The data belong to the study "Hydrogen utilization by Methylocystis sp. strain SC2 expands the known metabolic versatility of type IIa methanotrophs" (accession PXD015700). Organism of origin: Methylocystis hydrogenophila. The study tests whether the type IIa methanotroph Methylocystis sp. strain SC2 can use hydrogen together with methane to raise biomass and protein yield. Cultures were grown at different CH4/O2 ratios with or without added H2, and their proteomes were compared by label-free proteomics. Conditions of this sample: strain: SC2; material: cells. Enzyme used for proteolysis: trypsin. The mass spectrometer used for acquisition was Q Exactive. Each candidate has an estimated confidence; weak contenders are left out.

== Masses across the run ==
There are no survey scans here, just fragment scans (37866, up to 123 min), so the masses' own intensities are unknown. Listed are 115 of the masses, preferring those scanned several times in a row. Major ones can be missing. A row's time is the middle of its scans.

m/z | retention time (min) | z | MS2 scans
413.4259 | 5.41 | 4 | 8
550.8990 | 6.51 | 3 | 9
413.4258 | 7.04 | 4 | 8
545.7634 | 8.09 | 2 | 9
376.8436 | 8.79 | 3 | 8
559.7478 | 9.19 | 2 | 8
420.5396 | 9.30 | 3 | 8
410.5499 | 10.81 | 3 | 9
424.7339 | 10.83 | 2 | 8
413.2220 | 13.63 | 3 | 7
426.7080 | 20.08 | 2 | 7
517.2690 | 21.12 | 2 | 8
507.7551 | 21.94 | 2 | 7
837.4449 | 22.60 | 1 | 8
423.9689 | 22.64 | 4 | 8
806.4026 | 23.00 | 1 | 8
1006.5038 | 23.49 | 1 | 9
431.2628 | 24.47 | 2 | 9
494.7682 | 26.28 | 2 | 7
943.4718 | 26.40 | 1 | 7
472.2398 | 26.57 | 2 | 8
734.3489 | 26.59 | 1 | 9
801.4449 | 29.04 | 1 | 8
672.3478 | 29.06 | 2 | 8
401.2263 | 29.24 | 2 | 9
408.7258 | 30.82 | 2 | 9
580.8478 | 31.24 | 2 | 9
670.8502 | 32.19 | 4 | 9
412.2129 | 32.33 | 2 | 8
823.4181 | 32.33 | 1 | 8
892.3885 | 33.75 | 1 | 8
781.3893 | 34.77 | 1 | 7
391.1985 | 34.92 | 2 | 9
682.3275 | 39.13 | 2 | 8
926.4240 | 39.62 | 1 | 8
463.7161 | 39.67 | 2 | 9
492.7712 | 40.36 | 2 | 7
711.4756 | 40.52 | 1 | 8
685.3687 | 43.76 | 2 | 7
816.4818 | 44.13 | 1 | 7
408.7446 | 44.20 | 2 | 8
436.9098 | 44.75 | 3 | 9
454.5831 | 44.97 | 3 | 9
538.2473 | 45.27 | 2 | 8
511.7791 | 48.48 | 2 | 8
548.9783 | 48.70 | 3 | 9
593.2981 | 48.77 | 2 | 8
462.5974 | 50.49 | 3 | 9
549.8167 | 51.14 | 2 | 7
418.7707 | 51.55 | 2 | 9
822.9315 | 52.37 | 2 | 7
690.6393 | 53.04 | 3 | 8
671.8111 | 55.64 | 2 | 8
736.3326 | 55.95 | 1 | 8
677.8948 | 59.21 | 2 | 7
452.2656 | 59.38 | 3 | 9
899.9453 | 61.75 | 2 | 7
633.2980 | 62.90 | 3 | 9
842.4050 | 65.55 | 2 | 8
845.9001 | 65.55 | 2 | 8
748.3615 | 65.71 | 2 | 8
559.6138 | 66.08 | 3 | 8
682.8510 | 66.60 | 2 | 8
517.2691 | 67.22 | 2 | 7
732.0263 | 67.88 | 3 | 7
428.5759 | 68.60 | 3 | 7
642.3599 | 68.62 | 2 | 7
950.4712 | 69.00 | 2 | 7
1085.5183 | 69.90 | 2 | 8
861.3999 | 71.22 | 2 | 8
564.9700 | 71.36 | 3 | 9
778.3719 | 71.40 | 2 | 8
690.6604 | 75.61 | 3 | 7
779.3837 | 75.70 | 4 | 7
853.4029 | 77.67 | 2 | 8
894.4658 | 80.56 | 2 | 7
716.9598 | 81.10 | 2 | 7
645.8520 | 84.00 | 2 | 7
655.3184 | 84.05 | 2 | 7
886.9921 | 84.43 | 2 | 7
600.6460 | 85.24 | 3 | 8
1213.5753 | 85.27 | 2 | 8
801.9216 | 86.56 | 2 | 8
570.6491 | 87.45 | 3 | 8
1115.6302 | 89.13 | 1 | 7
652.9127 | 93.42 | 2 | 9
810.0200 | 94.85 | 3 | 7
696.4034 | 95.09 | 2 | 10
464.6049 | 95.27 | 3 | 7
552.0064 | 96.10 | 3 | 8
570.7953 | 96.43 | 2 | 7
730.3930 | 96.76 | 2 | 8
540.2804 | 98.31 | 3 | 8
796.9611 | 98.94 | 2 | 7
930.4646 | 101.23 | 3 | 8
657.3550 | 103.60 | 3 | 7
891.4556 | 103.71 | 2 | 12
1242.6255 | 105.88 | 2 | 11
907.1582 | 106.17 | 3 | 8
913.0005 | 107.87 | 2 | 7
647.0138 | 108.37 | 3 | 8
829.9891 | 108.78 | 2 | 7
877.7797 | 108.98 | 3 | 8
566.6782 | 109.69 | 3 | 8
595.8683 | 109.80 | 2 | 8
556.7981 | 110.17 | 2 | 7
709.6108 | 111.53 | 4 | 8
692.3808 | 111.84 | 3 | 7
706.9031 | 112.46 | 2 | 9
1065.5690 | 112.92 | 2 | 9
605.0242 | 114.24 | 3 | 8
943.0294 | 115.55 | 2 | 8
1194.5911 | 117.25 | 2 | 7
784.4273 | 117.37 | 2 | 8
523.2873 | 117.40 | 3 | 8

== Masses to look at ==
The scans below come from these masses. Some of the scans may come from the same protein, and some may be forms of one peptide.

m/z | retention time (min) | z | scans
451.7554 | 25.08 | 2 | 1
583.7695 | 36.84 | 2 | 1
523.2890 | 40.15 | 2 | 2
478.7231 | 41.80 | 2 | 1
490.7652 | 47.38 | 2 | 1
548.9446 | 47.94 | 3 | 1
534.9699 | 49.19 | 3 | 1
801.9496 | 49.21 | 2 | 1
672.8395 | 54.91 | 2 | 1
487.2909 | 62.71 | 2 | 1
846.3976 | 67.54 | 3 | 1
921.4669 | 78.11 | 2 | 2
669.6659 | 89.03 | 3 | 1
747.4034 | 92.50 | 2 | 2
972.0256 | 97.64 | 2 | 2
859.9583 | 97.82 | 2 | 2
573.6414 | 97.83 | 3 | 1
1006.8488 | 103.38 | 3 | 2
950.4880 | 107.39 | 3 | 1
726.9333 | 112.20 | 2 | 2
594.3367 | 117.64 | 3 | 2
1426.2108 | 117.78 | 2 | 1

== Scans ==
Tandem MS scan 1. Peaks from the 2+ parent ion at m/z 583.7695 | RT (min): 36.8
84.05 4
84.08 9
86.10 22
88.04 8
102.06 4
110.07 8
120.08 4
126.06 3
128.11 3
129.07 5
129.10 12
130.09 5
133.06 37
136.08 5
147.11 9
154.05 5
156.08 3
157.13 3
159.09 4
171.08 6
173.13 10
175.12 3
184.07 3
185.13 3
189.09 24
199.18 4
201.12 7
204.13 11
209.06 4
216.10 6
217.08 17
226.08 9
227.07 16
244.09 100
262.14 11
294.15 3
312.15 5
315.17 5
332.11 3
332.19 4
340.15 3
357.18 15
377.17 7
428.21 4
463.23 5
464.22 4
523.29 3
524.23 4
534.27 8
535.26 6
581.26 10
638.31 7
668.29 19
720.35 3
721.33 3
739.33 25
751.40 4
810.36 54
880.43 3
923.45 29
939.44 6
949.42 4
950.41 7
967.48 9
Marked peaks: 147.11 is y1+, 262.14 is y2+, 377.17 is y3+, 524.23 is y4+, 581.26 is y5+, 668.29 is y6+, 739.33 is y7+, 810.36 is y8+, 923.45 is y9+, 244.09 is b2+, 357.18 is b3+, 428.21 is b4+, 129.10 is y1-H2O+, 130.09 is y1-NH3+, 226.08 is b2-H2O+, 227.07 is b2-NH3+, 340.15 is b3-NH3+, 88.04 is a1+, 216.10 is a2+, 157.13 is internal IA-CO, 185.13 is internal IA, 84.05 is immonium Q-NH3, 84.08 is immonium K-NH3, 86.10 is immonium L/I, 120.08 is immonium F
What it could be:
#1 DQIAASGFDDK [0.99]
From: Signal recognition particle protein (ffh, A0A3G8M9T3, Methylocystis rosea)

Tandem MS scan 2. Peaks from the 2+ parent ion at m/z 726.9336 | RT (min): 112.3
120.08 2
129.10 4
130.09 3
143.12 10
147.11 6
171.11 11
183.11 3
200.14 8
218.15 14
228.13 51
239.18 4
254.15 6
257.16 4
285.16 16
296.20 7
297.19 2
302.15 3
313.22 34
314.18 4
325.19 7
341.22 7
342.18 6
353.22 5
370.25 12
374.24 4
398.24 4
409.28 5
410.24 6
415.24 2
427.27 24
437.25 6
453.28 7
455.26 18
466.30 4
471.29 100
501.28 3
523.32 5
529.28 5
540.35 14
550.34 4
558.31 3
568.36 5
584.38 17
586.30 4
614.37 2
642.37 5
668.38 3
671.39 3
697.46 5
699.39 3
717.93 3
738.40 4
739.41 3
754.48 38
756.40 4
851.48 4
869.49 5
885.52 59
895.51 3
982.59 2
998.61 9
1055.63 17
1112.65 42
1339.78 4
Marked peaks: 147.11 is y1+, 218.15 is y2+, 374.24 is y4+, 471.29 is y5+, 584.38 is y6+, 697.46 is y7+, 754.48 is y8+, 885.52 is y9+, 998.61 is y10+, 1055.63 is y11+, 1112.65 is y12+, 1339.78 is y15+, 171.11 is b2+, 228.13 is b3+, 341.22 is b4+, 398.24 is b5+, 455.26 is b6+, 699.39 is b8+, 756.40 is b9+, 869.49 is b10+, 129.10 is y1-H2O+, 130.09 is y1-NH3+, 437.25 is b6-H2O+, 550.34 is b7-H2O+, 738.40 is b9-H2O+, 851.48 is b10-H2O+, 143.12 is a2+, 200.14 is a3+, 313.22 is a4+, 370.25 is a5+, 427.27 is a6+, 671.39 is a8+, 717.93 is prec-H2O++, 254.15 is internal PGV, 285.16 is internal GGLG, 302.15 is internal GIM, 325.19 is internal PGVA, 415.24 is internal IMGL
What it could be:
#1 IGGLGGIMGLLPGVAK [0.99]
From: Signal recognition particle protein (ffh, A0A3G8M9T3, Methylocystis rosea)

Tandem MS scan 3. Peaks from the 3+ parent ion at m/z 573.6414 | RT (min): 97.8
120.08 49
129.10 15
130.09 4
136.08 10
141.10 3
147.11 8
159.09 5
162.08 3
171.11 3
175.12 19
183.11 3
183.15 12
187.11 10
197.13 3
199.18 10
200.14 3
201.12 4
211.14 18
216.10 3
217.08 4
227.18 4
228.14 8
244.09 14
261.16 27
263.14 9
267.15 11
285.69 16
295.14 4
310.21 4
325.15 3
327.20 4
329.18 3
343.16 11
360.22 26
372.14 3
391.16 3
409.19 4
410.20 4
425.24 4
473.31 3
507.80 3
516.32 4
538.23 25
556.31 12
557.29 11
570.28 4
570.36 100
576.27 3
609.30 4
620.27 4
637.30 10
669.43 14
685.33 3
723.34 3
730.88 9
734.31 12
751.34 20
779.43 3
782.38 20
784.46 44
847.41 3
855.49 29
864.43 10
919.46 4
Marked peaks: 147.11 is y1+, 261.16 is y3+, 360.22 is y4+, 473.31 is y5+, 570.36 is y6+, 285.69 is y6++, 669.43 is y7+, 784.46 is y8+, 855.49 is y9+, 295.14 is b2+, 409.19 is b3+, 538.23 is b4+, 637.30 is b5+, 751.34 is b6+, 864.43 is b7+, 129.10 is y1-H2O+, 130.09 is y1-NH3+, 187.11 is y2-NH3+, 620.27 is b5-NH3+, 734.31 is b6-NH3+, 847.41 is b7-NH3+, 267.15 is a2+, 609.30 is a5+, 183.15 is internal PL-CO, 197.13 is internal VP, 200.14 is internal NI-CO, 211.14 is internal PL, 216.10 is internal NE-CO, 228.14 is internal NI, 244.09 is internal NE, 310.21 is internal VPL, 325.15 is internal NEV-H2O, 327.20 is internal VNI, 343.16 is internal NEV, 391.16 is internal FNE, 425.24 is internal DVPL, 120.08 is immonium F
What it could be:
#1 FFNEVNIADVPLVGGK [0.99]
From: a variant or close relative of Phosphoenolpyruvate synthase (ppsA, A0ABX6EJI6, Methylocystis rosea)

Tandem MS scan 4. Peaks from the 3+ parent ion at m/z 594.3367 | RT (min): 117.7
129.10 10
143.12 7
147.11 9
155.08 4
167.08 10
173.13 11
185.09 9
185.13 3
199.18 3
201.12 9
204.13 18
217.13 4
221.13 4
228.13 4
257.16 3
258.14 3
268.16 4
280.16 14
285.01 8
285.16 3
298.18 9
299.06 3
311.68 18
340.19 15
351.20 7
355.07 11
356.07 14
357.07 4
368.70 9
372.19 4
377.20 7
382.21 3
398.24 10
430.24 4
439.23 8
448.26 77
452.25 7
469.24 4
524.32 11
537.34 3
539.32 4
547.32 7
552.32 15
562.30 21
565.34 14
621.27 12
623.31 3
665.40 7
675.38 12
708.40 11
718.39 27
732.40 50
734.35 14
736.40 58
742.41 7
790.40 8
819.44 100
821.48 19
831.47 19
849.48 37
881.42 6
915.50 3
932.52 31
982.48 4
Marked peaks: 147.11 is y1+, 204.13 is y2+, 351.20 is y3+, 448.26 is y4+, 562.30 is y5+, 675.38 is y6+, 732.40 is y7+, 819.44 is y8+, 932.52 is y9+, 742.41 is y16++, 185.09 is b2+, 298.18 is b3+, 452.25 is b5+, 565.34 is b6+, 736.40 is b9+, 849.48 is b10+, 129.10 is y1-H2O+, 430.24 is y4-H2O+, 915.50 is y9-NH3+, 167.08 is b2-H2O+, 280.16 is b3-H2O+, 547.32 is b6-H2O+, 718.39 is b9-H2O+, 831.47 is b10-H2O+, 537.34 is a6+, 708.40 is a9+, 155.08 is internal PG, 173.13 is internal SL-CO, 201.12 is internal SL, 228.13 is internal LN, 258.14 is internal LSG, 268.16 is internal LPG, 285.16 is internal GLN, 372.19 is internal SGLN, 382.21 is internal GLNP, 439.23 is internal PGLGGG
What it could be:
#1 PSLPGLGGGLLSGLNPFGK [0.99]
From: Signal recognition particle protein (ffh, A0A3G8M9T3, Methylocystis rosea)

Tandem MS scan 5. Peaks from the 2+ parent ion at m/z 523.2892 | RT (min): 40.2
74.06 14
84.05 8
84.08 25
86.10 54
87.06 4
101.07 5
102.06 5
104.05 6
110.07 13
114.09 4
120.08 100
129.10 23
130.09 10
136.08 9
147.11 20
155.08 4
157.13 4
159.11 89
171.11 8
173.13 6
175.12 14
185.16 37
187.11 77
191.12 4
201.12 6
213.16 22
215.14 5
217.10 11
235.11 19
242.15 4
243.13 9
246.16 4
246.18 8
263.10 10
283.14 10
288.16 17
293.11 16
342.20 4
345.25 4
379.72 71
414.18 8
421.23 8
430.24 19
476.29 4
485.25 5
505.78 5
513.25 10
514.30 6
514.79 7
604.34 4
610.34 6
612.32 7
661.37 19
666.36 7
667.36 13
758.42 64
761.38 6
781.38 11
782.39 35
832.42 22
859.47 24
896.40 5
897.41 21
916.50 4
Marked peaks: 147.11 is y1+, 246.18 is y2+, 345.25 is y3+, 476.29 is y4+, 604.34 is y5+, 661.37 is y6+, 758.42 is y7+, 379.72 is y7++, 859.47 is y8+, 430.24 is y8++, 187.11 is b2+, 288.16 is b3+, 129.10 is y1-H2O+, 130.09 is y1-NH3+, 421.23 is y8-H2O++, 782.39 is b8-H2O+, 159.11 is a2+, 155.08 is internal PG, 173.13 is internal VT-CO, 201.12 is internal VT, 283.14 is internal PGQ, 414.18 is internal PGQM, 513.25 is internal PGQMV, 612.32 is internal PGQMVV, 74.06 is immonium T, 84.05 is immonium Q-NH3, 84.08 is immonium K-NH3, 101.07 is immonium Q, 104.05 is immonium M
What it could be:
#1 SVTPGQMVVK [0.99]
From: Signal recognition particle protein (ffh, A0A3G8M9T3, Methylocystis rosea)

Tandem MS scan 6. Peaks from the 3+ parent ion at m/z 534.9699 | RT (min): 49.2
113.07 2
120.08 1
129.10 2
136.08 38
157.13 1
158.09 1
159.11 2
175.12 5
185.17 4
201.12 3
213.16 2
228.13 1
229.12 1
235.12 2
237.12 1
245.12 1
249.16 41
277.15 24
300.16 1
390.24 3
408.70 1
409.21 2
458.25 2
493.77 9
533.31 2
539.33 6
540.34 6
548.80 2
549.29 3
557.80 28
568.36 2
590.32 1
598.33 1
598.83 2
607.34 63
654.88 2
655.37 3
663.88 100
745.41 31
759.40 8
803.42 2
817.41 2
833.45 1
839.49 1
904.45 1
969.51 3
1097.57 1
Marked peaks: 175.12 is y1+, 533.31 is y5+, 759.40 is y7+, 458.25 is y8++, 493.77 is y9++, 557.80 is y10++, 607.34 is y11++, 663.88 is y12++, 745.41 is y13++, 277.15 is b2+, 390.24 is b3+, 158.09 is y1-NH3+, 245.12 is y2-NH3+, 969.51 is y9-NH3+, 1097.57 is y10-NH3+, 548.80 is y10-H2O++, 549.29 is y10-NH3++, 598.33 is y11-H2O++, 654.88 is y12-H2O++, 655.37 is y12-NH3++, 249.16 is a2+, 185.17 is internal IV-CO, 201.12 is internal TV, 213.16 is internal IV, 228.13 is internal VQ, 136.08 is immonium Y
What it could be:
#1 LYIVQARPETVASR [0.99]
From: Phosphoenolpyruvate synthase (ppsA, A0ABX6EJI6, Methylocystis rosea)

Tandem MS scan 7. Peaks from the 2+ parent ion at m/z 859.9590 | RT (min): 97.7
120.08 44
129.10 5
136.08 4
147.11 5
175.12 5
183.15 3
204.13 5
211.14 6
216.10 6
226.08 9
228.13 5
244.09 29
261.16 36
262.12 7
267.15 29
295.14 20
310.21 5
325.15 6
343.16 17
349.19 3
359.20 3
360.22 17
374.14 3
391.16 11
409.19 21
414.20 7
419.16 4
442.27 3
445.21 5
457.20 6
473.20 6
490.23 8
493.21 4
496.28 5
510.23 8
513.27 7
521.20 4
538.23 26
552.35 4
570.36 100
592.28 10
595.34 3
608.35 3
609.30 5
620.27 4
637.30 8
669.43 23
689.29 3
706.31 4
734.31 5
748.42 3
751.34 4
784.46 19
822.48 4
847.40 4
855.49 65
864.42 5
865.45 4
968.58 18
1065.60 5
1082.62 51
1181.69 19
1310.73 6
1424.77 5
Same neutral mass as scan 3, at another charge and at about the same time. Recurring here: scan 3's b7+, y1+, y3+, y4+, y6+, y7+, y8+ and y9+.
Marked peaks: 147.11 is y1+, 204.13 is y2+, 261.16 is y3+, 360.22 is y4+, 570.36 is y6+, 669.43 is y7+, 784.46 is y8+, 855.49 is y9+, 968.58 is y10+, 1082.62 is y11+, 1181.69 is y12+, 1310.73 is y13+, 1424.77 is y14+, 295.14 is b2+, 409.19 is b3+, 538.23 is b4+, 637.30 is b5+, 751.34 is b6+, 864.42 is b7+, 129.10 is y1-H2O+, 1065.60 is y11-NH3+, 521.20 is b4-NH3+, 620.27 is b5-NH3+, 734.31 is b6-NH3+, 847.40 is b7-NH3+, 267.15 is a2+, 510.23 is a4+, 183.15 is internal PL-CO, 211.14 is internal PL, 216.10 is internal NE-CO, 226.08 is internal NE-H2O, 228.13 is internal NI, 244.09 is internal NE, 262.12 is internal FN, 310.21 is internal VPL, 325.15 is internal NEV-H2O, 343.16 is internal NEV, 391.16 is internal FNE, 414.20 is internal NIAD, 457.20 is internal NEVN, 490.23 is internal FNEV, 120.08 is immonium F
What it could be:
#1 FFNEVNIADVPLVGGK [0.99]
From: a variant or close relative of Phosphoenolpyruvate synthase (ppsA, A0ABX6EJI6, Methylocystis rosea)

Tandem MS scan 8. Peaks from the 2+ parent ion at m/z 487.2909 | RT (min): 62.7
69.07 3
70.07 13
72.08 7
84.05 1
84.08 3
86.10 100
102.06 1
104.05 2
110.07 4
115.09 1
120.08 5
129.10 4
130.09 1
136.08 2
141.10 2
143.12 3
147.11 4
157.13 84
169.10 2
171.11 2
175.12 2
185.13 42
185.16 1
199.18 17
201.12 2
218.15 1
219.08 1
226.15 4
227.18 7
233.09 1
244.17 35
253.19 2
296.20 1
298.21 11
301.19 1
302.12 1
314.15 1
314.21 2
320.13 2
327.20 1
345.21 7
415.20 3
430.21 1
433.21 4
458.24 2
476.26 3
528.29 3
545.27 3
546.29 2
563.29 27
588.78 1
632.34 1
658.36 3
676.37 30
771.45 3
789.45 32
Marked peaks: 147.11 is y1+, 244.17 is y2+, 345.21 is y3+, 476.26 is y4+, 563.29 is y5+, 676.37 is y6+, 789.45 is y7+, 185.13 is b2+, 298.21 is b3+, 129.10 is y1-H2O+, 130.09 is y1-NH3+, 226.15 is y2-H2O+, 327.20 is y3-H2O+, 458.24 is y4-H2O+, 545.27 is y5-H2O+, 658.36 is y6-H2O+, 771.45 is y7-H2O+, 157.13 is a2+, 199.18 is internal II-CO, 201.12 is internal LS, 219.08 is internal SM, 227.18 is internal II, 233.09 is internal MT, 296.20 is internal ILS-H2O, 302.12 is internal SMT-H2O, 314.21 is internal ILS, 320.13 is internal SMT, 433.21 is internal LSMT, 70.07 is immonium P, 84.08 is immonium K-NH3, 86.10 is immonium L/I, 104.05 is immonium M
What it could be:
#1 AIILSMTPK [0.99]
From: Signal recognition particle protein (ffh, A0A3G8M9T3, Methylocystis rosea)

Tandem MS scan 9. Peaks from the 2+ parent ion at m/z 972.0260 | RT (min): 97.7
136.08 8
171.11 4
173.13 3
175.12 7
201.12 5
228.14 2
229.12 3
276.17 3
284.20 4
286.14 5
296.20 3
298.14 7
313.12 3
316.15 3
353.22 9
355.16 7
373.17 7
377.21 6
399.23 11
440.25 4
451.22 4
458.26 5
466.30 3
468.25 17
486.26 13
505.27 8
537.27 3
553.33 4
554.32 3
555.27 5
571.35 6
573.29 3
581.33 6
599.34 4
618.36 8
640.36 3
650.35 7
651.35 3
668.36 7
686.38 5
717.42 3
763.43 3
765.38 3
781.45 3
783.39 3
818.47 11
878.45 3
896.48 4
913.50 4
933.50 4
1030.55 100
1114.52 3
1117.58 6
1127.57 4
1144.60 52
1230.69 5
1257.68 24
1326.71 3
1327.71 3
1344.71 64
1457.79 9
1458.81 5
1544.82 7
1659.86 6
Marked peaks: 175.12 is y1+, 276.17 is y2+, 377.21 is y3+, 505.27 is y4+, 618.36 is y5+, 717.42 is y6+, 818.47 is y7+, 933.50 is y8+, 1030.55 is y9+, 1144.60 is y10+, 1257.68 is y11+, 1344.71 is y12+, 1457.79 is y13+, 1544.82 is y14+, 1659.86 is y15+, 171.11 is b2+, 284.20 is b3+, 399.23 is b4+, 486.26 is b5+, 599.34 is b6+, 686.38 is b7+, 913.50 is b9+, 1127.57 is y10-NH3+, 1326.71 is y12-H2O+, 878.45 is y16-NH3++, 468.25 is b5-H2O+, 581.33 is b6-H2O+, 668.36 is b7-H2O+, 781.45 is b8-H2O+, 896.48 is b9-NH3+, 458.26 is a5+, 173.13 is internal SI-CO, 201.12 is internal SI, 228.14 is internal LN, 229.12 is internal ID, 286.14 is internal GID, 298.14 is internal IDS-H2O, 316.15 is internal IDS, 373.17 is internal GIDS, 1327.71 is y12-H2O+ isotope
What it could be:
#1 LGIDSISLNPDTVLQTTR [0.99]
From: Phosphoenolpyruvate synthase (ppsA, A0ABX6EJI6, Methylocystis rosea)

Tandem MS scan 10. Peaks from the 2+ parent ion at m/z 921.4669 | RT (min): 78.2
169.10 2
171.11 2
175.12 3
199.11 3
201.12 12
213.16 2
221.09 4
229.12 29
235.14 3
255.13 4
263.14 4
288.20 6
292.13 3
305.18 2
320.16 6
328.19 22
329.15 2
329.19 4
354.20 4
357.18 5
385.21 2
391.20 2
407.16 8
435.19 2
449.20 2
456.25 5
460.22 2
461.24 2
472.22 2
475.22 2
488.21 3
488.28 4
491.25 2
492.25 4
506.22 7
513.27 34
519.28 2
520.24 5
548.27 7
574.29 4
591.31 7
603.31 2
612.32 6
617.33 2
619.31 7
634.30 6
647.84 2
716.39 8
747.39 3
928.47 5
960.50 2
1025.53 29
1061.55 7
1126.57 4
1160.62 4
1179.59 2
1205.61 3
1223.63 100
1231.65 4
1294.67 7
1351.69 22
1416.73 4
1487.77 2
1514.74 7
Marked peaks: 175.12 is y1+, 288.20 is y2+, 488.28 is y4+, 617.33 is y5+, 716.39 is y6+, 928.47 is y8+, 1025.53 is y9+, 513.27 is y9++, 1126.57 is y10+, 1223.63 is y11+, 612.32 is y11++, 1294.67 is y12+, 647.84 is y12++, 1351.69 is y13+, 1514.74 is y14+, 229.12 is b2+, 328.19 is b3+, 491.25 is b4+, 548.27 is b5+, 619.31 is b6+, 1205.61 is y11-H2O+, 603.31 is y11-H2O++, 201.12 is a2+, 591.31 is a6+, 169.10 is internal AP, 171.11 is internal PT-CO, 199.11 is internal PT, 213.16 is internal IV, 221.09 is internal YG, 235.14 is internal VY-CO, 263.14 is internal VY, 292.13 is internal YGA, 320.16 is internal VYG, 391.20 is internal VYGA
What it could be:
#1 DIVYGAPTPPDVEAEIR [0.99]
From: Phosphoenolpyruvate synthase (ppsA, A0ABX6EJI6, Methylocystis rosea)

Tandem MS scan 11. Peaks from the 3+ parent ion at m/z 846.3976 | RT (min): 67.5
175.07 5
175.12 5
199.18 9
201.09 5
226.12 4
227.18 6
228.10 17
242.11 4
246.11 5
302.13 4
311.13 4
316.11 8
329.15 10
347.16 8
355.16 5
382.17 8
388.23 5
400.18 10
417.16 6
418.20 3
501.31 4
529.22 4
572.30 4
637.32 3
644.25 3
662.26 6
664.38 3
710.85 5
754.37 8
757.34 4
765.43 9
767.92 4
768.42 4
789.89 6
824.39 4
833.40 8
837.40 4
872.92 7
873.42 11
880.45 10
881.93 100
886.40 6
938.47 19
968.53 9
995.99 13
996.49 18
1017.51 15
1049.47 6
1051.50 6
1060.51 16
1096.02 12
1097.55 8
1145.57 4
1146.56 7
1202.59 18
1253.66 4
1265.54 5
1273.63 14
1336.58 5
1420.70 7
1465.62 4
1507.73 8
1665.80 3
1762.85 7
Marked peaks: 175.12 is y1+, 388.23 is y3+, 501.31 is y4+, 664.38 is y5+, 765.43 is y6+, 880.45 is y7+, 1017.51 is y8+, 1145.57 is y9+, 1202.59 is y10+, 1273.63 is y11+, 637.32 is y11++, 1420.70 is y12+, 710.85 is y12++, 1507.73 is y13+, 754.37 is y13++, 789.89 is y14++, 1665.80 is y15+, 833.40 is y15++, 1762.85 is y16+, 881.93 is y16++, 938.47 is y17++, 995.99 is y18++, 1060.51 is y19++, 1096.02 is y20++, 1146.56 is y21++, 175.07 is b2+, 246.11 is b3+, 347.16 is b4+, 418.20 is b5+, 662.26 is b7+, 824.39 is y15-H2O++, 872.92 is y16-H2O++, 873.42 is y16-NH3++, 1051.50 is y19-H2O++, 228.10 is b3-H2O+, 329.15 is b4-H2O+, 400.18 is b5-H2O+, 529.22 is b6-H2O+, 644.25 is b7-H2O+, 757.34 is b8-H2O+, 201.09 is internal AE, 302.13 is internal TAE, 316.11 is internal AED, 417.16 is internal TAED, 996.49 is y18++ isotope
What it could be:
#1 SSATAEDLPSASFAGQHDTYLNVR [0.99]
From: Phosphoenolpyruvate synthase (ppsA, A0ABX6EJI6, Methylocystis rosea)

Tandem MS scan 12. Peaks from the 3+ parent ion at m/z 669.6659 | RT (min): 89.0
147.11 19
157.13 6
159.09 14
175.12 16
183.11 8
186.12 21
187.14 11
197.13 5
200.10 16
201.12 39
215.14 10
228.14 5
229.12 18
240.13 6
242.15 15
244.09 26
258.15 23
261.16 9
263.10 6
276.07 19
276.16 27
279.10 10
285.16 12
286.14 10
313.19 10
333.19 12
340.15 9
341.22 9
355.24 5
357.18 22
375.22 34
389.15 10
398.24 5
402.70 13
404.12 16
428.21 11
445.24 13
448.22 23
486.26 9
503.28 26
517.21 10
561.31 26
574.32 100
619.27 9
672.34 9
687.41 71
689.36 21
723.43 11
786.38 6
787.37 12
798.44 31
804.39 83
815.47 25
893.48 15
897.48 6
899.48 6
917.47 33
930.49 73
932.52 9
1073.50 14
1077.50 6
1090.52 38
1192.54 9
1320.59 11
Marked peaks: 147.11 is y1+, 276.16 is y2+, 375.22 is y3+, 503.28 is y4+, 574.32 is y5+, 687.41 is y6+, 815.47 is y7+, 930.49 is y8+, 1090.52 is y9+, 186.12 is b2+, 333.19 is b3+, 448.22 is b4+, 561.31 is b5+, 689.36 is b6+, 804.39 is b7+, 402.70 is b7++, 917.47 is b8+, 1077.50 is b9+, 1192.54 is b10+, 1320.59 is b11+, 258.15 is y2-H2O+, 486.26 is y4-NH3+, 798.44 is y7-NH3+, 1073.50 is y9-NH3+, 672.34 is b6-NH3+, 786.38 is b7-H2O+, 787.37 is b7-NH3+, 200.10 is internal AQ, 201.12 is internal DL-CO, 228.14 is internal QV, 229.12 is internal DL, 242.15 is internal LQ, 244.09 is internal QD, 263.10 is internal FD, 276.07 is internal C[Carbamidomethyl]D, 313.19 is internal QLA, 357.18 is internal DLQ, 389.15 is internal DLC[Carbamidomethyl], 404.12 is internal C[Carbamidomethyl]DQ, 428.21 is internal DQLA, 517.21 is internal QDLC[Carbamidomethyl]
What it could be:
#1 GKFDLQDLC[Carbamidomethyl]DQLAQVEK [0.99]
From: Signal recognition particle protein (ffh, A0A3G8M9T3, Methylocystis rosea)

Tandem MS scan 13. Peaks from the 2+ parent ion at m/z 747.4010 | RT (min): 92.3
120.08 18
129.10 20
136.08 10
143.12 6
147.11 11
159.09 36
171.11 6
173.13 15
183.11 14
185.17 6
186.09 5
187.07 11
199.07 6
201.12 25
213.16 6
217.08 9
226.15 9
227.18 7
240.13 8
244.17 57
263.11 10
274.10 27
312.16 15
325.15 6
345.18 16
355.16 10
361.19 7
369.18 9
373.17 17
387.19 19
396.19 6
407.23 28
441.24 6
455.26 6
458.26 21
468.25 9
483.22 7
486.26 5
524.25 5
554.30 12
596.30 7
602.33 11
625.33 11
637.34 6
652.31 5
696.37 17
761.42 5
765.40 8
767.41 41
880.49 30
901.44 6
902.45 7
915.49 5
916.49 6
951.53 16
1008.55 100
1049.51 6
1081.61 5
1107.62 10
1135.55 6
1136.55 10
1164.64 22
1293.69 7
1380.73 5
Marked peaks: 147.11 is y1+, 244.17 is y2+, 407.23 is y3+, 554.30 is y4+, 696.37 is y6+, 767.41 is y7+, 880.49 is y8+, 951.53 is y9+, 1008.55 is y10+, 1107.62 is y11+, 1164.64 is y12+, 1293.69 is y13+, 1380.73 is y14+, 201.12 is b2+, 387.19 is b4+, 486.26 is b5+, 129.10 is y1-H2O+, 226.15 is y2-H2O+, 183.11 is b2-H2O+, 312.16 is b3-H2O+, 369.18 is b4-H2O+, 468.25 is b5-H2O+, 596.30 is b7-H2O+, 173.13 is a2+, 458.26 is a5+, 187.07 is internal EG, 199.07 is internal SE-H2O, 217.08 is internal SE, 274.10 is internal SEG, 361.19 is internal AAAF, 373.17 is internal SEGV, 120.08 is immonium F, 136.08 is immonium Y
What it could be:
#1 LSEGVGAIAAAFYPK [0.99]
From: a variant or close relative of Phosphoenolpyruvate synthase (ppsA, A0ABX6EJI6, Methylocystis rosea)

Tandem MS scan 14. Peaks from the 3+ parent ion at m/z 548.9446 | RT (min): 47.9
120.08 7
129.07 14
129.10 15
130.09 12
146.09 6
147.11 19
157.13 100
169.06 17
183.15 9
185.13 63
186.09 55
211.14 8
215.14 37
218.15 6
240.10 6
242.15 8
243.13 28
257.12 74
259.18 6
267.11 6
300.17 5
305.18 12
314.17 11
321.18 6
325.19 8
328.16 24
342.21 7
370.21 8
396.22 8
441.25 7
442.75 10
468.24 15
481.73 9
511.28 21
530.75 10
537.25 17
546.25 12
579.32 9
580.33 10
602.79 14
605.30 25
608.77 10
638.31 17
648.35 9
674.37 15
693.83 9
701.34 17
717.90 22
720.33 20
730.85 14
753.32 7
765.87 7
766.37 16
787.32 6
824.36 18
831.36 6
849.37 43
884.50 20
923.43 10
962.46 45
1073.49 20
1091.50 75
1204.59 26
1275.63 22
Marked peaks: 147.11 is y1+, 218.15 is y2+, 305.18 is y3+, 468.24 is y4+, 605.30 is y5+, 720.33 is y6+, 849.37 is y7+, 962.46 is y8+, 481.73 is y8++, 1091.50 is y9+, 546.25 is y9++, 1204.59 is y10+, 602.79 is y10++, 1275.63 is y11+, 638.31 is y11++, 730.85 is y13++, 766.37 is y14++, 185.13 is b2+, 242.15 is b3+, 370.21 is b4+, 441.25 is b5+, 129.10 is y1-H2O+, 130.09 is y1-NH3+, 831.36 is y7-H2O+, 1073.49 is y9-H2O+, 537.25 is y9-H2O++, 693.83 is y12-NH3++, 157.13 is a2+, 342.21 is a4+, 129.07 is internal AG, 186.09 is internal GQ, 215.14 is internal IE-CO, 243.13 is internal IE, 257.12 is internal AGQ, 314.17 is internal AIE, 328.16 is internal AGQA
What it could be:
#1 LAGQAIEIEDHYSAK [0.99]
From: Phosphoenolpyruvate synthase (ppsA, A0ABX6EJI6, Methylocystis rosea)

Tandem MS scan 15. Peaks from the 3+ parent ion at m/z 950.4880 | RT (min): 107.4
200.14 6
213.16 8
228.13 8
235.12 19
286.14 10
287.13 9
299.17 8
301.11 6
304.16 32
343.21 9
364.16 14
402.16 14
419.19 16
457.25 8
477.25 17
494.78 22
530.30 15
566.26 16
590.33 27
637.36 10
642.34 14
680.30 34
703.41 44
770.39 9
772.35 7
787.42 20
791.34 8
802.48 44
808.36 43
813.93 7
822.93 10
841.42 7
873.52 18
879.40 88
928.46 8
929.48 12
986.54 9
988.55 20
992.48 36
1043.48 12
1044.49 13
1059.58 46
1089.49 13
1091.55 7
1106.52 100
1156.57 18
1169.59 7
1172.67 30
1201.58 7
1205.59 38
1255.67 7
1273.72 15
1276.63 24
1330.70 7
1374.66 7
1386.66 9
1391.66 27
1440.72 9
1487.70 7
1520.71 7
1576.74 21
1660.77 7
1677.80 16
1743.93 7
Marked peaks: 304.16 is y2+, 419.19 is y3+, 566.26 is y4+, 680.30 is y5+, 808.36 is y6+, 879.40 is y7+, 992.48 is y8+, 1106.52 is y9+, 1205.59 is y10+, 1276.63 is y11+, 1391.66 is y12+, 1576.74 is y14+, 1677.80 is y15+, 235.12 is b2+, 364.16 is b3+, 477.25 is b4+, 590.33 is b5+, 703.41 is b6+, 802.48 is b7+, 873.52 is b8+, 988.55 is b9+, 494.78 is b9++, 1059.58 is b10+, 530.30 is b10++, 1172.67 is b11+, 1273.72 is b12+, 637.36 is b12++, 787.42 is b15++, 822.93 is b16++, 1743.93 is b17+, 287.13 is y2-NH3+, 402.16 is y3-NH3+, 1089.49 is y9-NH3+, 1660.77 is y15-NH3+, 343.21 is b6-H2O++, 813.93 is b16-H2O++, 200.14 is internal NL-CO, 213.16 is internal LV, 228.13 is internal NL, 286.14 is internal VAD, 299.17 is internal NLA, 301.11 is internal GQD
What it could be:
#1 PHEILLVADALTGQDAVNLAQNFDER [0.99]
From: Signal recognition particle protein (ffh, A0A3G8M9T3, Methylocystis rosea)

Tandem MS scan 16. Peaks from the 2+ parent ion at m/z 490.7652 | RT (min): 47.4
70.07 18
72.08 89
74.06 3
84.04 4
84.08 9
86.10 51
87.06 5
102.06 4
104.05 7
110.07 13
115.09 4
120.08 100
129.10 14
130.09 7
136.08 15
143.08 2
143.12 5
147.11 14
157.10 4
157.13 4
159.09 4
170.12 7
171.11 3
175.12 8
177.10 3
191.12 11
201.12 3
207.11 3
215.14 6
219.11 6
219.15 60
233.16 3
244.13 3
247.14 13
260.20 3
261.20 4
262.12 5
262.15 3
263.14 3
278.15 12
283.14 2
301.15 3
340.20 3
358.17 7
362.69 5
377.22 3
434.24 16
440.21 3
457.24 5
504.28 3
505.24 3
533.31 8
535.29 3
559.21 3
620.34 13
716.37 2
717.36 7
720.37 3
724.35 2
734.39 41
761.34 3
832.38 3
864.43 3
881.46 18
Marked peaks: 147.11 is y1+, 278.15 is y2+, 377.22 is y3+, 434.24 is y4+, 533.31 is y5+, 620.34 is y6+, 734.39 is y7+, 881.46 is y8+, 247.14 is b2+, 129.10 is y1-H2O+, 130.09 is y1-NH3+, 716.37 is y7-H2O+, 717.36 is y7-NH3+, 864.43 is y8-NH3+, 219.15 is a2+, 157.10 is internal VG, 244.13 is internal SVG, 262.12 is internal FN, 283.14 is internal NSV-H2O, 301.15 is internal NSV, 358.17 is internal NSVG, 72.08 is immonium V, 84.08 is immonium K-NH3, 87.06 is immonium N, 104.05 is immonium M, 120.08 is immonium F
What it could be:
#1 VFNSVGVMK [0.99]
From: Phosphoenolpyruvate synthase (ppsA, A0ABX6EJI6, Methylocystis rosea)

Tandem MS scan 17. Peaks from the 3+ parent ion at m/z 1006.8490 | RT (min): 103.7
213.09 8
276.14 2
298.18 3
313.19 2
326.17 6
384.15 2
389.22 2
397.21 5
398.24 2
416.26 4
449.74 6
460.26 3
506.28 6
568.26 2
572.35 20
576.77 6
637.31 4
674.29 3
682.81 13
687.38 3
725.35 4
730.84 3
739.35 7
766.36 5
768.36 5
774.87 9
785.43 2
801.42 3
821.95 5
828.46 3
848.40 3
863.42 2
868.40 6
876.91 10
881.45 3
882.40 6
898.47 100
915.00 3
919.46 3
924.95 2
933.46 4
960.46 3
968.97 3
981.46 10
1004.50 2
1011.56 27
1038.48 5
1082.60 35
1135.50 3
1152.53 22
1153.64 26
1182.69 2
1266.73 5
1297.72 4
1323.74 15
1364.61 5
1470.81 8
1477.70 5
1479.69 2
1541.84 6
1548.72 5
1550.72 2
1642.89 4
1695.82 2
Marked peaks: 416.26 is y4+, 572.35 is y6+, 687.38 is y7+, 801.42 is y8+, 898.47 is y9+, 449.74 is y9++, 1011.56 is y10+, 1082.60 is y11+, 1153.64 is y12+, 1266.73 is y13+, 1323.74 is y14+, 1470.81 is y15+, 1541.84 is y16+, 506.28 is b5+, 637.31 is b6+, 768.36 is b7+, 882.40 is b8+, 981.46 is b9+, 1038.48 is b10+, 1152.53 is b11+, 576.77 is b11++, 1364.61 is b13+, 682.81 is b13++, 1477.70 is b14+, 739.35 is b14++, 1548.72 is b15+, 774.87 is b15++, 1695.82 is b16+, 848.40 is b16++, 876.91 is b17++, 933.46 is b18++, 968.97 is b19++, 1004.50 is b20++, 881.45 is y9-NH3+, 1135.50 is b11-NH3+, 568.26 is b11-NH3++, 674.29 is b13-NH3++, 730.84 is b14-NH3++, 766.36 is b15-NH3++, 868.40 is b17-NH3++, 924.95 is b18-NH3++, 960.46 is b19-NH3++, 313.19 is internal GLAA, 326.17 is internal PDI, 384.15 is internal GNPD, 389.22 is internal IAFG, 397.21 is internal PDIA
What it could be:
#1 PATHVMMNVGNPDIAFGLAALPNDGVGLAR [0.99]
From: Phosphoenolpyruvate synthase (ppsA, A0ABX6EJI6, Methylocystis rosea)

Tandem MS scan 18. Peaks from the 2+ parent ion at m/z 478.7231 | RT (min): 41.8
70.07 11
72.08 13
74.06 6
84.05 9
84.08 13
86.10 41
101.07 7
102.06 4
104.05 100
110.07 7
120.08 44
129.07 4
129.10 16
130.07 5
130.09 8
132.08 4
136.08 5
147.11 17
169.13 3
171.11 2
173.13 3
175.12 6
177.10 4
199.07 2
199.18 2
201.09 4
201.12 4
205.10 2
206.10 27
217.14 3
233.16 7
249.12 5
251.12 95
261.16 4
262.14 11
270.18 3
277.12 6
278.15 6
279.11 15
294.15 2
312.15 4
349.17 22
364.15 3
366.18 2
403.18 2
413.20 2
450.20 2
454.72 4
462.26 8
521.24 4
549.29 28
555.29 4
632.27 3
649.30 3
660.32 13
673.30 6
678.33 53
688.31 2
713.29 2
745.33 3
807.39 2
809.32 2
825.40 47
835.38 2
Marked peaks: 147.11 is y1+, 262.14 is y2+, 349.17 is y3+, 462.26 is y4+, 549.29 is y5+, 678.33 is y6+, 825.40 is y7+, 413.20 is y7++, 279.11 is b2+, 129.10 is y1-H2O+, 130.09 is y1-NH3+, 660.32 is y6-H2O+, 807.39 is y7-H2O+, 251.12 is a2+, 173.13 is internal SL-CO, 201.12 is internal SL, 249.12 is internal FE-CO, 277.12 is internal FE, 364.15 is internal FES, 403.18 is internal SLSD, 84.05 is immonium E-H2O, 84.08 is immonium K-NH3, 86.10 is immonium L/I, 102.06 is immonium E, 104.05 is immonium M, 120.08 is immonium F
What it could be:
#1 MFESLSDK [0.99]
From: Signal recognition particle protein (ffh, A0A3G8M9T3, Methylocystis rosea)

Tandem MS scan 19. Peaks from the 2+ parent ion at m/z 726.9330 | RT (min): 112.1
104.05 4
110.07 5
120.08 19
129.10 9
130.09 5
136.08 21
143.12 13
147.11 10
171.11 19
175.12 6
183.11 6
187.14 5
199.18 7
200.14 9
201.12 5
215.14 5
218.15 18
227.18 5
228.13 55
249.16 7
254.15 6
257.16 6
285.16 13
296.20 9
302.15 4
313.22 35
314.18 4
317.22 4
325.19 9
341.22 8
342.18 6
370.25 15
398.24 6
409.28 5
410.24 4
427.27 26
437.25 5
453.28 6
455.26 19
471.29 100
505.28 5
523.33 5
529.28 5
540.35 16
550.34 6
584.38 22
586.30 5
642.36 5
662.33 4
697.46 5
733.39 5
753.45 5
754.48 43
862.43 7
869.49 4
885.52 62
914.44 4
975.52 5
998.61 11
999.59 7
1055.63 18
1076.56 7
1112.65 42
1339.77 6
The same precursor as scan 2 and at about the same time. Recurring here: that scan's y6+, y7+, y8+, y9+, y10+, y11+, y12+ and y15+.
Marked peaks: 147.11 is y1+, 218.15 is y2+, 317.22 is y3+, 471.29 is y5+, 584.38 is y6+, 697.46 is y7+, 754.48 is y8+, 885.52 is y9+, 998.61 is y10+, 1055.63 is y11+, 1112.65 is y12+, 1339.77 is y15+, 171.11 is b2+, 228.13 is b3+, 341.22 is b4+, 398.24 is b5+, 455.26 is b6+, 869.49 is b10+, 129.10 is y1-H2O+, 130.09 is y1-NH3+, 201.12 is y2-NH3+, 437.25 is b6-H2O+, 550.34 is b7-H2O+, 143.12 is a2+, 200.14 is a3+, 313.22 is a4+, 370.25 is a5+, 427.27 is a6+, 199.18 is internal LL-CO, 227.18 is internal LL, 254.15 is internal PGV, 285.16 is internal GGLG, 302.15 is internal GIM, 325.19 is internal PGVA, 104.05 is immonium M
What it could be:
#1 IGGLGGIMGLLPGVAK [0.99]
From: Signal recognition particle protein (ffh, A0A3G8M9T3, Methylocystis rosea)
Apparently also in the isolation window: LYDTGTSTYVTLEDLAGMVK (3+, m/z 726.36): 505.28 is y5+, 733.39 is y7+, 862.43 is y8+, 975.52 is y9+, 1076.56 is y10+

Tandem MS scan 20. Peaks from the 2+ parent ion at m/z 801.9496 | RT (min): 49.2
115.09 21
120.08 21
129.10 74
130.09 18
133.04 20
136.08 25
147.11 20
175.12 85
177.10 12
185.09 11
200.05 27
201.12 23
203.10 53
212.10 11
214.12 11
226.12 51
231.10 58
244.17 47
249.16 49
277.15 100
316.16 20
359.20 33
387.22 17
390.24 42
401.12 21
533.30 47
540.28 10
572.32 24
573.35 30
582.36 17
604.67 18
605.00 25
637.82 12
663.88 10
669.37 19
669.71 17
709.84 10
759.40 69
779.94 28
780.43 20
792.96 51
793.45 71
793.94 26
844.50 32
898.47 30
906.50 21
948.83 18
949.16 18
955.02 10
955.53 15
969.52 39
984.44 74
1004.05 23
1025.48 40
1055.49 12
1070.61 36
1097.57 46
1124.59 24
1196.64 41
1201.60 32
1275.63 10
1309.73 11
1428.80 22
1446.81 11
Same neutral mass as scan 6, in a different charge state and at about the same time. Recurring here: scan 6's b2+, b3+, y1+, y5+, y7+ and y12++.
Marked peaks: 175.12 is y1+, 533.30 is y5+, 759.40 is y7+, 663.88 is y12++, 277.15 is b2+, 390.24 is b3+, 844.50 is b7+, 1070.61 is b9+, 1428.80 is b13+, 316.16 is y3-NH3+, 898.47 is y8-NH3+, 969.52 is y9-NH3+, 1097.57 is y10-NH3+, 1196.64 is y11-NH3+, 1309.73 is y12-NH3+, 249.16 is a2+, 201.12 is internal TV, 203.10 is internal ET-CO, 231.10 is internal ET, 136.08 is immonium Y
What it could be:
#1 LYIVQARPETVASR [0.90]
From: Phosphoenolpyruvate synthase (ppsA, A0ABX6EJI6, Methylocystis rosea)

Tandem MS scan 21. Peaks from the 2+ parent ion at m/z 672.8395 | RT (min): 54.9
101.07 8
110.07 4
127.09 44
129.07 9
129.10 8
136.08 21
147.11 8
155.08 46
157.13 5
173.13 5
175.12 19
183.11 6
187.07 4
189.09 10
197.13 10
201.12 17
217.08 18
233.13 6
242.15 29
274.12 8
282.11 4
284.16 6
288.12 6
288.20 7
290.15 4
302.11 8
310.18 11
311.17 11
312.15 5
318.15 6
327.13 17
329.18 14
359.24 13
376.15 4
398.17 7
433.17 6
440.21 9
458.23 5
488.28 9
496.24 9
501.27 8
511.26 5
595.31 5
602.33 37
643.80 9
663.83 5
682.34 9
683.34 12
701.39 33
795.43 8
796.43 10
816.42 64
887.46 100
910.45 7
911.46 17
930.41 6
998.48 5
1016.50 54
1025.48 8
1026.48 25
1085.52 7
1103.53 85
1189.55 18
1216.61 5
Marked peaks: 175.12 is y1+, 288.20 is y2+, 359.24 is y3+, 488.28 is y4+, 602.33 is y5+, 701.39 is y6+, 816.42 is y7+, 887.46 is y8+, 1016.50 is y9+, 1103.53 is y10+, 1216.61 is y11+, 129.07 is b2+, 242.15 is b3+, 329.18 is b4+, 458.23 is b5+, 998.48 is y9-H2O+, 1085.52 is y10-H2O+, 311.17 is b4-H2O+, 440.21 is b5-H2O+, 101.07 is a2+, 663.83 is prec-H2O++, 173.13 is internal LS-CO, 183.11 is internal LS-H2O, 187.07 is internal AD, 189.09 is internal SE-CO, 201.12 is internal LS, 217.08 is internal SE, 288.12 is internal SEA
What it could be:
#1 GALSEADVNEALR [0.99]
From: Signal recognition particle protein (ffh, A0A3G8M9T3, Methylocystis rosea)
Apparently also in the isolation window: GPYDDLSVGEYK (2+, m/z 671.81): 147.11 is y1+, 155.08 is b2+, 310.18 is y2+, 318.15 is b3+, 433.17 is b4+, 496.24 is y4+, 595.31 is y5+, 682.34 is y6+, 795.43 is y7+, 910.45 is y8+, 1025.48 is y9+

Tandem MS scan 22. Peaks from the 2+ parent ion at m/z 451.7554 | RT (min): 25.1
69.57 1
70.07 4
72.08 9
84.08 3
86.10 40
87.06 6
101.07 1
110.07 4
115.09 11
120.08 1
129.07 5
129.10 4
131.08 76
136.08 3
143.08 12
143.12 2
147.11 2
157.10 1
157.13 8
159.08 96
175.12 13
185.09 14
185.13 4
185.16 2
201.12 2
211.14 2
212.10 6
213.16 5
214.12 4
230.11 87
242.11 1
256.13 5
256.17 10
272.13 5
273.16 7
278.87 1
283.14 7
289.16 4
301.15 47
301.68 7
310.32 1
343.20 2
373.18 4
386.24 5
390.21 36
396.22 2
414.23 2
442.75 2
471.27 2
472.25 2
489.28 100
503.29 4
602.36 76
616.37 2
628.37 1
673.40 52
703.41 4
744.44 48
Marked peaks: 175.12 is y1+, 289.16 is y2+, 390.21 is y3+, 489.28 is y4+, 602.36 is y5+, 301.68 is y5++, 673.40 is y6+, 744.44 is y7+, 159.08 is b2+, 230.11 is b3+, 301.15 is b4+, 414.23 is b5+, 272.13 is y2-NH3+, 373.18 is y3-NH3+, 471.27 is y4-H2O+, 472.25 is y4-NH3+, 212.10 is b3-H2O+, 283.14 is b4-H2O+, 396.22 is b5-H2O+, 131.08 is a2+, 273.16 is a4+, 386.24 is a5+, 442.75 is prec-H2O++, 115.09 is internal AA-CO, 143.08 is internal AA, 157.13 is internal AI-CO, 185.13 is internal AI, 185.16 is internal IV-CO, 201.12 is internal VT, 213.16 is internal IV, 214.12 is internal AAA, 256.17 is internal AAI, 72.08 is immonium V, 86.10 is immonium L/I, 87.06 is immonium N
What it could be:
#1 SAAAIVTNR [0.99]
From: Phosphoenolpyruvate synthase (ppsA, A0ABX6EJI6, Methylocystis rosea)

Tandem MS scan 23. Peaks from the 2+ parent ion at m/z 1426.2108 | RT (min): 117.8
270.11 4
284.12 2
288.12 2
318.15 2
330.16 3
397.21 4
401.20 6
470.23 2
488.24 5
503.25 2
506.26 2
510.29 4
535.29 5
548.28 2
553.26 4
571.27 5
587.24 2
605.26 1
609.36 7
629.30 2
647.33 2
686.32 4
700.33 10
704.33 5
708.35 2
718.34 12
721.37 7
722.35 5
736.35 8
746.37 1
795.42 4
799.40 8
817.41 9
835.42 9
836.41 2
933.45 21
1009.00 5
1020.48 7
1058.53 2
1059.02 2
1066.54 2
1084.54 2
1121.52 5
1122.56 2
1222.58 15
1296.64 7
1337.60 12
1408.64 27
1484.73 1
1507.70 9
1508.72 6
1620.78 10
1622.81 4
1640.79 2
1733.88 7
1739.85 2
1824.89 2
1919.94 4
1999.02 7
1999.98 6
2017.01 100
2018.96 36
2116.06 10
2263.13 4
Marked peaks: 535.29 is y5+, 721.37 is y6+, 933.45 is y8+, 1020.48 is y9+, 1121.52 is y10+, 1222.58 is y11+, 1337.60 is y12+, 1408.64 is y13+, 1507.70 is y14+, 1620.78 is y15+, 1733.88 is y16+, 1919.94 is y18+, 2017.01 is y19+, 1009.00 is y19++, 2116.06 is y20+, 1058.53 is y20++, 2263.13 is y21+, 288.12 is b3+, 401.20 is b4+, 736.35 is b7+, 835.42 is b8+, 1999.98 is y19-NH3+, 270.11 is b3-H2O+, 470.23 is b5-H2O+, 571.27 is b6-H2O+, 718.34 is b7-H2O+, 817.41 is b8-H2O+, 708.35 is a7+, 284.12 is internal PGE, 330.16 is internal SEL, 397.21 is internal PGEI, 510.29 is internal PGEIL, 609.36 is internal PGEILV
What it could be:
#1 ASELSTFVPGEILVADTTSPDWGTVMK [0.99]
From: Phosphoenolpyruvate synthase (ppsA, A0ABX6EJI6, Methylocystis rosea)

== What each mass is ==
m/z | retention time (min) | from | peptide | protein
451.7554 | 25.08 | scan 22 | SAAAIVTNR | ppsA
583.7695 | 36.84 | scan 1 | DQIAASGFDDK | ffh
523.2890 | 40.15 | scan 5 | SVTPGQMVVK | ffh
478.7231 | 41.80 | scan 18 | MFESLSDK | ffh
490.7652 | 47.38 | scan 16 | VFNSVGVMK | ppsA
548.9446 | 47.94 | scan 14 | LAGQAIEIEDHYSAK | ppsA
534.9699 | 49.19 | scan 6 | LYIVQARPETVASR | ppsA
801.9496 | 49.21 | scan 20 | LYIVQARPETVASR | ppsA
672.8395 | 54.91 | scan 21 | GALSEADVNEALR | ffh
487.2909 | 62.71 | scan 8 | AIILSMTPK | ffh
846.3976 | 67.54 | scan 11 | SSATAEDLPSASFAGQHDTYLNVR | ppsA
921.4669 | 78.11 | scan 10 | DIVYGAPTPPDVEAEIR | ppsA
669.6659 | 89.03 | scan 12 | GKFDLQDLC[Carbamidomethyl]DQLAQVEK | ffh
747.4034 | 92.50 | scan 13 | LSEGVGAIAAAFYPK | a variant or close relative of ppsA
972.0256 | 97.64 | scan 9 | LGIDSISLNPDTVLQTTR | ppsA
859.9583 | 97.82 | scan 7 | FFNEVNIADVPLVGGK | a variant or close relative of ppsA
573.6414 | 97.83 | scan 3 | FFNEVNIADVPLVGGK | a variant or close relative of ppsA
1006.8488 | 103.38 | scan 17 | PATHVMMNVGNPDIAFGLAALPNDGVGLAR | ppsA
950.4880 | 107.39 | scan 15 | PHEILLVADALTGQDAVNLAQNFDER | ffh
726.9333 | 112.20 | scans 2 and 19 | IGGLGGIMGLLPGVAK | ffh
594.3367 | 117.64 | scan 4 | PSLPGLGGGLLSGLNPFGK | ffh
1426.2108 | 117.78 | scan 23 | ASELSTFVPGEILVADTTSPDWGTVMK | ppsA

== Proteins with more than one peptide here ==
- Scans 1, 2, 4, 5, 8, 12, 15, 18, 19 and 21: 9 peptides of Signal recognition particle protein (ffh, A0A3G8M9T3, Methylocystis rosea). These scans cover residues 1-8, 20-32, 67-76, 214-239, 326-358, 361-371, 378-386 and 492-510 of its 512 residues.
- Scans 3, 6, 7, 9, 10, 11, 13, 14, 16, 17, 20, 22 and 23: 11 peptides of Phosphoenolpyruvate synthase (ppsA, A0ABX6EJI6, Methylocystis rosea) or of its close relatives.